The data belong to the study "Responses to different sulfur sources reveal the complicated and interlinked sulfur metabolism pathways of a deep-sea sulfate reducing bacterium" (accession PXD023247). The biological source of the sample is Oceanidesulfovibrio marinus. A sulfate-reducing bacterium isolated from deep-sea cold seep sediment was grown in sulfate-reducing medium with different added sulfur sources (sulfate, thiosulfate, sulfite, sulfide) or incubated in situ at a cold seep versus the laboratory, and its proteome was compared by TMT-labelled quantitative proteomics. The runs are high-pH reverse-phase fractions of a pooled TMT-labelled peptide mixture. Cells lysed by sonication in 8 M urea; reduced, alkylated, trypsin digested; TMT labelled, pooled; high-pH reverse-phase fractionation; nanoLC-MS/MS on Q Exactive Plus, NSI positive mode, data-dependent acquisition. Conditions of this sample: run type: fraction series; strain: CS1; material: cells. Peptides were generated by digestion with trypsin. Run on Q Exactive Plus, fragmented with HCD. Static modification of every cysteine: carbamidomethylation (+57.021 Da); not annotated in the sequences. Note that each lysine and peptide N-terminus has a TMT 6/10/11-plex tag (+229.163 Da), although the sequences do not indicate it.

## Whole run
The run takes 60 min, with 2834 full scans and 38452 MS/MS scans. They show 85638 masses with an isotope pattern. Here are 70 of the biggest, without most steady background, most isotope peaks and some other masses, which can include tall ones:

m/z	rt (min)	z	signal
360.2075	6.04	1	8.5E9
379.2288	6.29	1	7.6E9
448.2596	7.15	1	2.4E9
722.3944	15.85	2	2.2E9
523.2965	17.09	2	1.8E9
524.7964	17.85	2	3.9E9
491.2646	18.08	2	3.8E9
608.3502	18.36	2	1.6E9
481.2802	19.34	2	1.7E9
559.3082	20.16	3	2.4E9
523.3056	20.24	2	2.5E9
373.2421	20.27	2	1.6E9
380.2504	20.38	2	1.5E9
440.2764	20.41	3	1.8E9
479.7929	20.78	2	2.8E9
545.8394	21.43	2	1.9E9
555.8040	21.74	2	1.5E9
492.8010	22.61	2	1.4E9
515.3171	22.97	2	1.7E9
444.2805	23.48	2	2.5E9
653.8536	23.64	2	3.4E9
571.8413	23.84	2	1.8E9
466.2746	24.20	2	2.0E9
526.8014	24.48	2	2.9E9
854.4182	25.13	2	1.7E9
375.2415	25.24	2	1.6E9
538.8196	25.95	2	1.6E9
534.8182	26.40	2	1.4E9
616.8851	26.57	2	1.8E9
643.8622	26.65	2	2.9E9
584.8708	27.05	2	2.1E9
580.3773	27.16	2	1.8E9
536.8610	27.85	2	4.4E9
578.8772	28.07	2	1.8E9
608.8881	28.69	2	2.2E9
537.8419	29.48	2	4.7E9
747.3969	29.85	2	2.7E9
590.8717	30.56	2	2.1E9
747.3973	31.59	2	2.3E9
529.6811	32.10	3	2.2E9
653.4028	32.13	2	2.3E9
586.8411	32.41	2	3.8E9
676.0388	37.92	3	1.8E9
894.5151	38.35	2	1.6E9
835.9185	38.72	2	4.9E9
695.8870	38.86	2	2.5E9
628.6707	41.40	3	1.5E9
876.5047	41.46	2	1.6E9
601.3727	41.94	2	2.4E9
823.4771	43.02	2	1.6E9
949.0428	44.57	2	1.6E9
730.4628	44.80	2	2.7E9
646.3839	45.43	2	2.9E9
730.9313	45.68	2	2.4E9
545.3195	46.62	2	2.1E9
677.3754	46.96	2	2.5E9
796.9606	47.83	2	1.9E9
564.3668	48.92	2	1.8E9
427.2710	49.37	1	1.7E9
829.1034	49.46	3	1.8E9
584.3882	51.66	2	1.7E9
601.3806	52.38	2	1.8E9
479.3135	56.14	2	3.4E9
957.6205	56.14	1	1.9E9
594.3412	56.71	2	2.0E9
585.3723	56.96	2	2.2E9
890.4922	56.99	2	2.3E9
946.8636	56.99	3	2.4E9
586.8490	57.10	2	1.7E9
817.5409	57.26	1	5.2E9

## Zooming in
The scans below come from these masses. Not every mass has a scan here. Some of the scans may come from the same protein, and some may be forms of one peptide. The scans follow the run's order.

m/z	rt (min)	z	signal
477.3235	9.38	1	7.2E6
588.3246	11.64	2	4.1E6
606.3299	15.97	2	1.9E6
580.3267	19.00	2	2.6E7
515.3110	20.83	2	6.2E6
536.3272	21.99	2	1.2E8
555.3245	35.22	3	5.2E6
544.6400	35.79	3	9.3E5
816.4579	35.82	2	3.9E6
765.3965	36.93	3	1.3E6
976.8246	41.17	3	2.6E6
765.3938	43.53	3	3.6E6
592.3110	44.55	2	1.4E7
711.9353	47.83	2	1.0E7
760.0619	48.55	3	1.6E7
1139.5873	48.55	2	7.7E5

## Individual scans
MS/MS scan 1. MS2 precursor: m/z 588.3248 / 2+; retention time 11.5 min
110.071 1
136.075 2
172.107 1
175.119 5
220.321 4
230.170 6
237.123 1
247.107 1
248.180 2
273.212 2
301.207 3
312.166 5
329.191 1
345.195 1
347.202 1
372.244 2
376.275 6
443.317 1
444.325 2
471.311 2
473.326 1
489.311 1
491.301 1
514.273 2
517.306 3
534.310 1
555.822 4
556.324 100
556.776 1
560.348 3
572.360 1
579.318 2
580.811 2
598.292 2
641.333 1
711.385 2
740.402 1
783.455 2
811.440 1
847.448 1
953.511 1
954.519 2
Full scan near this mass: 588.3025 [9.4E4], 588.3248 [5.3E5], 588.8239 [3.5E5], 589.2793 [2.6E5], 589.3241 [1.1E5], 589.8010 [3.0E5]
Best candidate: AAVTM[+15.9949]GAPGR
Assignment confidence: fair, 80%
Protein: Glucokinase (E8L03_18150, A0ABX6NLY6), if the peptide is right
Fragment matches: y1 (175.119), whole tag (230.170), a1 (273.212), b1 (301.207), y3-NH3 (312.166), y3 (329.191), b2 (372.244), a3 (443.317), b3 (471.311), parent-CH4SO 2+ (556.324), b4 (572.360), parent-H2O 2+ (579.318), y7-CH4SO (641.333), y8-CH4SO (740.402), b7-CH4SO (783.455), y9-CH4SO (811.440), b7 (847.448)

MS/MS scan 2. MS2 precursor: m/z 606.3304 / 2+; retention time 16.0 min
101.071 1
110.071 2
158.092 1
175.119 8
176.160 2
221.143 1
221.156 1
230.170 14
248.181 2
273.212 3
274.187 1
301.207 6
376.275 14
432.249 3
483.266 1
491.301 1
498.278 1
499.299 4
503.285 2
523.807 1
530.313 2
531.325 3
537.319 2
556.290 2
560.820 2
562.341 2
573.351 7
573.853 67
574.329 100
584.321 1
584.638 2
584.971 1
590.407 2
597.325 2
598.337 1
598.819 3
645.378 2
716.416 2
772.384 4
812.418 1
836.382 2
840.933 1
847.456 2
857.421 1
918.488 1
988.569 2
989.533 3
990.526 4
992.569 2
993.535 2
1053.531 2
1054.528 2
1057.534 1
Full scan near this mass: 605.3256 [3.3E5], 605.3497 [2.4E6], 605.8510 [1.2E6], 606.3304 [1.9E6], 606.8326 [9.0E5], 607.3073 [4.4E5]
Best candidate: AMAM[+15.9949]ADK
Assignment confidence: good, 90%
Protein: Glycosyltransferase family 2 protein (DQK91_07770, A0A6P1ZHG8)
Fragment matches: whole tag (230.170), a1 (273.212), b1 (301.207), y1 (376.275), b2 (432.249), y2 (491.301), b3 (503.285), y3 (562.341), parent-CH4SO 2+ (574.329), parent-H2O 2+ (597.325), y4-CH4SO (645.378), y5-CH4SO (716.416), b6-CH4SO (772.384), b6 (836.382), y6-CH4SO (847.456)

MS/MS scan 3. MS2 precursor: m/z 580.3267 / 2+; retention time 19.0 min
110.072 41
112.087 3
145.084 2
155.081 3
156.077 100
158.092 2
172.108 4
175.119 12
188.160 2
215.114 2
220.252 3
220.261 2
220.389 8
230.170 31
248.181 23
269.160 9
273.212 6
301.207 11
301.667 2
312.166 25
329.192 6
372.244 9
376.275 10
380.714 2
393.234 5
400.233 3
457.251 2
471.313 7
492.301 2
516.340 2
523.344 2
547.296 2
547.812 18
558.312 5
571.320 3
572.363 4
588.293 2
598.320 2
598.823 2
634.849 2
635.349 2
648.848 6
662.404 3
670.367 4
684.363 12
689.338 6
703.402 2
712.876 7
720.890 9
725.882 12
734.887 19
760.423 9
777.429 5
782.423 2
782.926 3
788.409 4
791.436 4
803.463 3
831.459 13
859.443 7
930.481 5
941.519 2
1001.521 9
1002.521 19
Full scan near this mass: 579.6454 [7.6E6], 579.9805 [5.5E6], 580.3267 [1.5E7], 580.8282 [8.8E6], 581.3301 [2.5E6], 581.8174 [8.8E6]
Best candidate: AAVTMGAPGR
Assignment confidence: firm, 99%
Protein: Glucokinase (E8L03_18150, A0ABX6NLY6)
Fragment matches: R-NH3 immonium (112.087), y1-NH3 (158.092), y1 (175.119), y2-NH3 (215.114), whole tag (230.170), a1 (273.212), b1 (301.207), y3-NH3 (312.166), y3 (329.192), b2 (372.244), y4 (400.233), y5 (457.251), b3 (471.313), parent-H2O 2+ (571.320), b4 (572.363), y6 (588.293), y7 (689.338), b5 (703.402), b6 (760.423), y8 (788.409), a7 (803.463), b7 (831.459), y9 (859.443)

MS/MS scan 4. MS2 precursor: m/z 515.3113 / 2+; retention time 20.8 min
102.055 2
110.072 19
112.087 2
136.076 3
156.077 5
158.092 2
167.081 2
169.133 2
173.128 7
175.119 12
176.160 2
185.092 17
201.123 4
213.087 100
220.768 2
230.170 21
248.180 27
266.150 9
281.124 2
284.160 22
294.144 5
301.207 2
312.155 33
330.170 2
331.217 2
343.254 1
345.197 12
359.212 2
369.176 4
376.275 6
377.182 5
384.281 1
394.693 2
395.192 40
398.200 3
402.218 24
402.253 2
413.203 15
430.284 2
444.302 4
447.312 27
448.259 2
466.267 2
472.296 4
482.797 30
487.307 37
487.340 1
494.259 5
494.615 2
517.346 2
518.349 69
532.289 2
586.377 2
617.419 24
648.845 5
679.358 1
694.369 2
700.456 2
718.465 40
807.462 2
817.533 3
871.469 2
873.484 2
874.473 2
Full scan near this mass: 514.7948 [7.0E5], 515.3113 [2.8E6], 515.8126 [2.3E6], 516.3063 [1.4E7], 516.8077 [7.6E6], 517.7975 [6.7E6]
Best candidate: not identified

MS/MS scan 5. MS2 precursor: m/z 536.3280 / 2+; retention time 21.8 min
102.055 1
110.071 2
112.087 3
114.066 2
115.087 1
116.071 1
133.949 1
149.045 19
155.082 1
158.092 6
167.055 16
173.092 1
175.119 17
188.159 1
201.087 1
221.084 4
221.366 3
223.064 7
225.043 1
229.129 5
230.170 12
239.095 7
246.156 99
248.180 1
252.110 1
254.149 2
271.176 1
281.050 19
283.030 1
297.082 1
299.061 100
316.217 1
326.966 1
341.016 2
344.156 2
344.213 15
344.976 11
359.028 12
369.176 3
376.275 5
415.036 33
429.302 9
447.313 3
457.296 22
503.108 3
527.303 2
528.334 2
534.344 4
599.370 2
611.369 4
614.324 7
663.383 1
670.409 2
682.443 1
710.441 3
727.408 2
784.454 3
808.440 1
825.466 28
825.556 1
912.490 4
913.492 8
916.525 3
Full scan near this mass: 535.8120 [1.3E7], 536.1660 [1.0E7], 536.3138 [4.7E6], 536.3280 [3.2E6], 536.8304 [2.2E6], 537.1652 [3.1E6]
Best candidate: GGLAAANLR
Assignment confidence: good, 90%
Protein: Paraslipin (E8L03_07715, A0ABX6NDZ1)
Fragment matches: R-NH3 immonium (112.087), y1-NH3 (158.092), y1 (175.119), whole tag (230.170), y2-NH3 (271.176), a2 (316.217), b2 (344.213), a3 (429.302), b3 (457.296), b4 (528.334), b5 (599.370), b6 (670.409), b7 (784.454)
Probably co-isolated: NLPGVDAR/2 at m/z 535.81, with y2 (246.156), b4 (611.369), y6 (614.324), b5 (710.441), y7 (727.408), b6 (825.466)

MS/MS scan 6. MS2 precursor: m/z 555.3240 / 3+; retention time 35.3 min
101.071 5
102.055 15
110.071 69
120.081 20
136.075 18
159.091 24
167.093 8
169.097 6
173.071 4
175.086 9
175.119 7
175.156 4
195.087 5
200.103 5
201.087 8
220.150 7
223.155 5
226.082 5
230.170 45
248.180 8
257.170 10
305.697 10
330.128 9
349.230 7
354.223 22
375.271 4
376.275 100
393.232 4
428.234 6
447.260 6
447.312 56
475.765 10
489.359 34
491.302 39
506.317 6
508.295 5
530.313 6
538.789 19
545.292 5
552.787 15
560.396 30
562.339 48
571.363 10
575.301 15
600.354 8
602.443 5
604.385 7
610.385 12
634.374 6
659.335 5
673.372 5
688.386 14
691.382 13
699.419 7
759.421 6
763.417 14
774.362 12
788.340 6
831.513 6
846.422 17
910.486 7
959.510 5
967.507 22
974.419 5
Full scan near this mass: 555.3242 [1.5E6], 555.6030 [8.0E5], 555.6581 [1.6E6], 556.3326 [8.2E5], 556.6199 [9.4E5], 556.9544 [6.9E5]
Best candidate: YIQEFGHIAK
Assignment confidence: firm, 99%
Protein: Paraslipin (E8L03_07715, A0ABX6NDZ1)
Fragment matches: Q immonium (101.071), E immonium (102.055), H immonium (110.071), F immonium (120.081), Y immonium (136.075), GH-CO internal (167.093), GH internal (195.087), whole tag (230.170), y4 2+ (349.230), y1 (376.275), b1 (393.232), y2 (447.312), b2 (506.317), b7 2+ (552.787), y3 (560.396), b3 (634.374), b4 (763.417), b5 (910.486), b6 (967.507)

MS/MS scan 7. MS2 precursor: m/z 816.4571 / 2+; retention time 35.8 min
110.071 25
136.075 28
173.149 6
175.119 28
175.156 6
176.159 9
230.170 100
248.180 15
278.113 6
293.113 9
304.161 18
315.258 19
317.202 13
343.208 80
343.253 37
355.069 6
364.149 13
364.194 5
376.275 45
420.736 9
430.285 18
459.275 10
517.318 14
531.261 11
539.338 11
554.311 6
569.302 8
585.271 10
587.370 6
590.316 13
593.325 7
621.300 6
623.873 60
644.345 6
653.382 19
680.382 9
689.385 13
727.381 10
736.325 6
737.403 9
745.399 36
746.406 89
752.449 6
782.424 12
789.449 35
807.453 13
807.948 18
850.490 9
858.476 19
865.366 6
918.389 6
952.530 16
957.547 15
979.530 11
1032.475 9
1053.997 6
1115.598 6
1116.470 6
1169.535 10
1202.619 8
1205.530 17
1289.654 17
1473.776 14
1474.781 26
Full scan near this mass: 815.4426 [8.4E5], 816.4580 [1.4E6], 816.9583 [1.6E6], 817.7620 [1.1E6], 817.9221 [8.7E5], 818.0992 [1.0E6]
Best candidate: LSSYGIENYK
Assignment confidence: firm, 99%
Protein: Paraslipin (E8L03_07715, A0ABX6NDZ1)
Fragment matches: Y immonium (136.075), whole tag (230.170), a1 (315.258), b1 (343.253), y1 (376.275), b2 (430.285), b3 (517.318), y2 (539.338), y3 (653.382), b4 (680.382), b5 (737.403), y4 (782.424), parent-H2O 2+ (807.453), parent-NH3 2+ (807.948), b6 (850.490), y6 (952.530), b7 (979.530), y7 (1115.598), y8 (1202.619), y9 (1289.654)
Probably co-isolated: GEDLTIVYNVNHEDYDPAR/3 at m/z 817.07, with y1 (175.119), y3 (343.208), b3 (531.261), y5 (621.300), b4 (644.345), y6 (736.325), b6 (858.476), y7 (865.366), b7 (957.547), y9 (1116.470)

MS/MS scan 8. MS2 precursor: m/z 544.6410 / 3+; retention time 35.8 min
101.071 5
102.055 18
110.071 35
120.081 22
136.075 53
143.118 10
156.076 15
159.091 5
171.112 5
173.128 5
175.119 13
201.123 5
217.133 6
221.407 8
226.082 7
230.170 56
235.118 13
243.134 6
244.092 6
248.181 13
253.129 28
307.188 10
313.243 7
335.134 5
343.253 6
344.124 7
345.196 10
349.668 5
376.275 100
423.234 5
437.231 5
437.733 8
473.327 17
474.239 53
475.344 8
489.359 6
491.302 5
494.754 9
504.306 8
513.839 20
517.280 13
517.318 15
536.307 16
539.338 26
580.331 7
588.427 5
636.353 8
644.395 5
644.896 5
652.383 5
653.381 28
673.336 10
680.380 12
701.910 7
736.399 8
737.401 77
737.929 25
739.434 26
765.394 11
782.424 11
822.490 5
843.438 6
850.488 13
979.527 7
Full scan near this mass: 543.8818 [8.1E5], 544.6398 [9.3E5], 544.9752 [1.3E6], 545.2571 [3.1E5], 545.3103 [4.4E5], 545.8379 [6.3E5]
Same neutral mass as scan 7, in a different charge state and at about the same time. Shared peaks include scan 7's b4, b5, b6, b7, y1, y2, y3 and y4.
Best candidate: LSSYGIENYK
Assignment confidence: firm, 99%
Protein: Paraslipin (E8L03_07715, A0ABX6NDZ1)
Fragment matches: E immonium (102.055), Y immonium (136.075), whole tag (230.170), b1 (343.253), y1 (376.275), b3 (517.318), y2 (539.338), y3-NH3 (636.353), a4 (652.383), y3 (653.381), b4 (680.380), b5 (737.401), y4-NH3 (765.394), y4 (782.424), a6 (822.490), b6 (850.488), b7 (979.527)

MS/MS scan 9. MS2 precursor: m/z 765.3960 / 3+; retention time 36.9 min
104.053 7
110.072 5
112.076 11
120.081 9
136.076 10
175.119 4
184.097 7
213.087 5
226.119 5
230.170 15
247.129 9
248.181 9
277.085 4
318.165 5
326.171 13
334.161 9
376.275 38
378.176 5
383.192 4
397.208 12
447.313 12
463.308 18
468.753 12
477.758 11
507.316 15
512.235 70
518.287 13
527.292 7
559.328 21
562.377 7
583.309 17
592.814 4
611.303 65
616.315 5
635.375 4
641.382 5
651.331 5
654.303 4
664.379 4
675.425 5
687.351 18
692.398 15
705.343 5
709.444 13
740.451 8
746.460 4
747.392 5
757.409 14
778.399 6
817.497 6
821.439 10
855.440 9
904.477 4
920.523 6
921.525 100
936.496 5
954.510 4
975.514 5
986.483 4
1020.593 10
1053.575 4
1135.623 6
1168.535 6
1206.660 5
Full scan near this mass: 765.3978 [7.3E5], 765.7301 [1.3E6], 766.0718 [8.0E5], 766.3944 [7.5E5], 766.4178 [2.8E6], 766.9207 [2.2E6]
Best candidate: DITPPNSVMAAM[+15.9949]EGQMK
Assignment confidence: good, 85%
Not ruled out: DITPPNSVM[+15.9949]AAMEGQMK - speculative, 15%
Positional isomers that this scan does not fully resolve.
Protein: Paraslipin (E8L03_07715, A0ABX6NDZ1)
Fragment matches, assuming the first: M immonium (104.053), whole tag (230.170), y1 (376.275), y2 (507.316), b3 (559.328), y3 (635.375), y4 (692.398), y11-H2O 2+ (705.343), y5 (821.439), y6-CH4SO (904.477), b7-H2O (936.496), b7 (954.510), y7-CH4SO (975.514), b8 (1053.575)

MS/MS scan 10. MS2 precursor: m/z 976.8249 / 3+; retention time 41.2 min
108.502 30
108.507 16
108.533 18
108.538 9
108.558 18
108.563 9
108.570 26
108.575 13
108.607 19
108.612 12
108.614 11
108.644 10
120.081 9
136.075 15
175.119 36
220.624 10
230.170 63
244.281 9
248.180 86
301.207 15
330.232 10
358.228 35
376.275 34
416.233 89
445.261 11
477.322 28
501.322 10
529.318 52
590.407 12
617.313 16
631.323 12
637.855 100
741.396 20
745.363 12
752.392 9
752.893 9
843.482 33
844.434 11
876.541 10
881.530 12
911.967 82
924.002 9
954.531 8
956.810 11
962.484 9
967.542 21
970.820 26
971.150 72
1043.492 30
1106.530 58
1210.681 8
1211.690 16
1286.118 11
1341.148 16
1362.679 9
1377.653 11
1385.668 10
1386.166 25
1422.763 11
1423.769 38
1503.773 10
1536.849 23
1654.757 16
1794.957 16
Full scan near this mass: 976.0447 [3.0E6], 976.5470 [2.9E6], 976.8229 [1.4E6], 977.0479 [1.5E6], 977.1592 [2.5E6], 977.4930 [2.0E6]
Best candidate: not identified
Seems to contain ions of: ADLPDETVYQITK/2 at m/z 976.05, with y1 (376.275), b2 (416.233), y2 (477.322), b3 (529.318), y3 (590.407), b5 (741.396), y5 (881.530), y8 (1210.681), y10 (1422.763)

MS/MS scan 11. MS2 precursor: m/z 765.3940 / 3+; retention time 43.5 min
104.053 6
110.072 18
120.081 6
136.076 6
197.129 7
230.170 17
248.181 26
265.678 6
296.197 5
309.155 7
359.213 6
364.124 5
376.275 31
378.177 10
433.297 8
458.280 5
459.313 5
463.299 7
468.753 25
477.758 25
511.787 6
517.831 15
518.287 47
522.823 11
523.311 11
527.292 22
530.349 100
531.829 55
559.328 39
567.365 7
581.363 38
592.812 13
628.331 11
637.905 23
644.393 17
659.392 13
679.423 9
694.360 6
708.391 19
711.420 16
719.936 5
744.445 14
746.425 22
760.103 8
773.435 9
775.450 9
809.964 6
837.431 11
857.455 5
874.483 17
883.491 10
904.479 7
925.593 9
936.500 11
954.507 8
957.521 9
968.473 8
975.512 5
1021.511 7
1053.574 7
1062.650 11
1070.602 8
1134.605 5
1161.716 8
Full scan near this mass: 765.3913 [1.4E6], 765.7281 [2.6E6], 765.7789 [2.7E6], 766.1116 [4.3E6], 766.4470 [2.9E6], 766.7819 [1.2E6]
The same precursor as scan 9, but 7 min later. A modification may sit on another residue here, which would move the fragments between the two sites. Shared peaks include that scan's b3, b7, b8 and y1.
Best candidate: DITPPNSVMAAMEGQM[+15.9949]K
Assignment confidence: firm, 99%
Protein: Paraslipin (E8L03_07715, A0ABX6NDZ1)
Fragment matches: M immonium (104.053), whole tag (230.170), y1 (376.275), b2 (458.280), y2-CH4SO (459.313), y2 (523.311), b3 (559.328), y4-CH4SO (644.393), y4 (708.391), y5-CH4SO (773.435), y5 (837.431), y6-CH4SO (904.479), b7-H2O (936.500), b7 (954.507), y6 (968.473), y7-CH4SO (975.512), b8 (1053.574)

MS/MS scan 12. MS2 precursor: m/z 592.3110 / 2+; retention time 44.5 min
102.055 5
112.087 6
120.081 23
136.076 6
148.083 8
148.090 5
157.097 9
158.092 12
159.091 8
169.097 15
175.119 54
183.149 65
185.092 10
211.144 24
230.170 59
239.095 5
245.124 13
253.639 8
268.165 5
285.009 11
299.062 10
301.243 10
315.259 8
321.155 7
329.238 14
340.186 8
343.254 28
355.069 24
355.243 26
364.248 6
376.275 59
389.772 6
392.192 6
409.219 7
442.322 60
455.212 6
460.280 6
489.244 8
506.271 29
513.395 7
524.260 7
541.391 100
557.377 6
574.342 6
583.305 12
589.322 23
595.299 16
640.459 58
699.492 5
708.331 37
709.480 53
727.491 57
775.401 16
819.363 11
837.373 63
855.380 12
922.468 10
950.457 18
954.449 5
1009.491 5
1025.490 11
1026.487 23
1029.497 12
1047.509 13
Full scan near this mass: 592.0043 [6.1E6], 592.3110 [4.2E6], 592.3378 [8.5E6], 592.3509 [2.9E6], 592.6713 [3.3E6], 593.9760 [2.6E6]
Best candidate: VMEWFSR
Assignment confidence: firm, 99%
Protein: Glucokinase (E8L03_18150, A0ABX6NLY6)
Fragment matches: E immonium (102.055), R-NH3 immonium (112.087), F immonium (120.081), y1-NH3 (158.092), W immonium (159.091), y1 (175.119), whole tag (230.170), y2-NH3 (245.124), a1 (301.243), b1 (329.238), y3-NH3 (392.192), y3 (409.219), b2 (460.280), parent-H2O 2+ (583.305), b3 (589.322), y4 (595.299), b4 (775.401), y6-H2O (837.373), y6 (855.380), b5 (922.468), b6 (1009.491)
Probably co-isolated: LVVVSPIEDSPAYR/3 at m/z 592.00, with b2 (442.322), y4 (506.271), b3 (541.391), b4 (640.459), y6 (708.331), b5 (727.491), y8 (950.457), y9 (1047.509)

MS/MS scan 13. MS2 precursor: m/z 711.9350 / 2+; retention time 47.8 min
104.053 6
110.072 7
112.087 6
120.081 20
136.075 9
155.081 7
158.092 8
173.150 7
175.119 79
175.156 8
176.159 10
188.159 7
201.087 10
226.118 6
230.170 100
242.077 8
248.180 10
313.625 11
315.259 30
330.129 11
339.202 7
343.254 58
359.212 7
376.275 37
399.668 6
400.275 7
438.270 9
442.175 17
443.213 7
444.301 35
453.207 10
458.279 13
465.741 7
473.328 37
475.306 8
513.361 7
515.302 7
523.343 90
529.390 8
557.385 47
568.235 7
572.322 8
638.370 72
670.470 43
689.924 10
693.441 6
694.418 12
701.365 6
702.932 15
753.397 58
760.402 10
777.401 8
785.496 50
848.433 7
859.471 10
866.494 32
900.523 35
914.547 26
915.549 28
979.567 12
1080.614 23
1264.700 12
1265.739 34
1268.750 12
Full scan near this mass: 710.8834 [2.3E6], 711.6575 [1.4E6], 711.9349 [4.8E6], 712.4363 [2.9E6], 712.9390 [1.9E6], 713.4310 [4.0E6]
Best candidate: LTLIN[+0.9840]DFK
Assignment confidence: firm, 99%
Protein: Glucokinase (E8L03_18150, A0ABX6NLY6)
Fragment matches: F immonium (120.081), whole tag (230.170), a1 (315.259), b1 (343.254), y1 (376.275), b2 (444.301), y2 (523.343), a3 (529.390), b3 (557.385), y3 (638.370), b4 (670.470), parent-H2O 2+ (702.932), y4 (753.397), b5 (785.496), b6 (900.523), y6 (979.567), y7 (1080.614)

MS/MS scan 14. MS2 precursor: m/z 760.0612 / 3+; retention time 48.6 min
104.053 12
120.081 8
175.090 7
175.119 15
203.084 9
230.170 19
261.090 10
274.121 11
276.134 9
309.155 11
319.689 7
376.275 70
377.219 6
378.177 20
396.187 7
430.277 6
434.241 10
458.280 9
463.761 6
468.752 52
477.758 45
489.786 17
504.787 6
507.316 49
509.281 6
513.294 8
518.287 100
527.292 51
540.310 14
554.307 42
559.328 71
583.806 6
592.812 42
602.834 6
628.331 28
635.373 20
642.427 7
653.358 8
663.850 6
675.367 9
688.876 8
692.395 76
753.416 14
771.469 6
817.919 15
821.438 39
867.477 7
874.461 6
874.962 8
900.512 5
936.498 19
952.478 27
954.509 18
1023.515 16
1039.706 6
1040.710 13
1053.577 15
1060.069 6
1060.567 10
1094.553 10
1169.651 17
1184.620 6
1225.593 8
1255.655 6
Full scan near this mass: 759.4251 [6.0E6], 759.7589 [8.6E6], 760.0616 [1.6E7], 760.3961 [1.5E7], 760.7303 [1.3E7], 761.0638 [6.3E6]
Relative to scan 11, the neutral mass is about 16.00 Da lighter. The peaks in common include that scan's b2, b3, b7, b8 and y1. Shifted by that mass: scan 11's y2 to 507.316, y4 to 692.395, y5 to 821.438, y6 to 952.478.
Best candidate: DITPPNSVMAAMEGQMK
Assignment confidence: firm, 99%
Protein: Paraslipin (E8L03_07715, A0ABX6NDZ1)
Fragment matches: M immonium (104.053), MA-CO internal (175.090), MA internal (203.084), whole tag (230.170), ME internal (261.090), MAA internal (274.121), PPN internal (309.155), y1 (376.275), PPNS internal (396.187), b2 (458.280), y2 (507.316), b3 (559.328), y3 (635.373), y4-NH3 (675.367), y4 (692.395), y5 (821.438), b6 (867.477), b7-H2O (936.498), y6 (952.478), b7 (954.509), y7 (1023.515), b8 (1053.577), y8 (1094.553), b9 (1184.620), y9 (1225.593), b10 (1255.655)

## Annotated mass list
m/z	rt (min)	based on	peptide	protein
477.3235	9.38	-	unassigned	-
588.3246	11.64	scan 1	AAVTM[+15.9949]GAPGR (uncertain)	Glucokinase (A0ABX6NLY6), if the peptide is right
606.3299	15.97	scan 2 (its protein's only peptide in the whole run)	AMAM[+15.9949]ADK	Glycosyltransferase family 2 protein (A0A6P1ZHG8) (rests on one peptide)
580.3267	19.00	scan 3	AAVTMGAPGR	Glucokinase (A0ABX6NLY6)
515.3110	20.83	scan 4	unassigned	-
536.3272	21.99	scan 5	GGLAAANLR	Paraslipin (A0ABX6NDZ1)
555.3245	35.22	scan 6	YIQEFGHIAK	Paraslipin (A0ABX6NDZ1)
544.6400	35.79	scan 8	LSSYGIENYK	Paraslipin (A0ABX6NDZ1)
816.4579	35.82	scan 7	LSSYGIENYK	Paraslipin (A0ABX6NDZ1)
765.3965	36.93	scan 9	DITPPNSVMAAM[+15.9949]EGQMK (site uncertain)	Paraslipin (A0ABX6NDZ1)
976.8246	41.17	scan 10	unassigned	-
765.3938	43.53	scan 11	DITPPNSVMAAMEGQM[+15.9949]K	Paraslipin (A0ABX6NDZ1)
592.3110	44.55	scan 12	VMEWFSR	Glucokinase (A0ABX6NLY6)
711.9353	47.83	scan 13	LTLIN[+0.9840]DFK	Glucokinase (A0ABX6NLY6)
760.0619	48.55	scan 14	DITPPNSVMAAMEGQMK	Paraslipin (A0ABX6NDZ1)
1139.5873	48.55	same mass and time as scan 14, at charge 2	DITPPNSVMAAMEGQMK	Paraslipin (A0ABX6NDZ1)

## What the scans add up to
- Scans 3, 12 and 13: 3 peptides of Glucokinase (E8L03_18150, A0ABX6NLY6). These scans cover residues 100-107, 147-156 and 228-234 of its 316 residues. Scan 1 may belong here too.
- Scans 5, 6, 7, 8, 9, 11 and 14: 4 peptides of Paraslipin (E8L03_07715, A0ABX6NDZ1). These scans cover residues 99-108, 164-180, 254-262 and 267-276 of its 310 residues.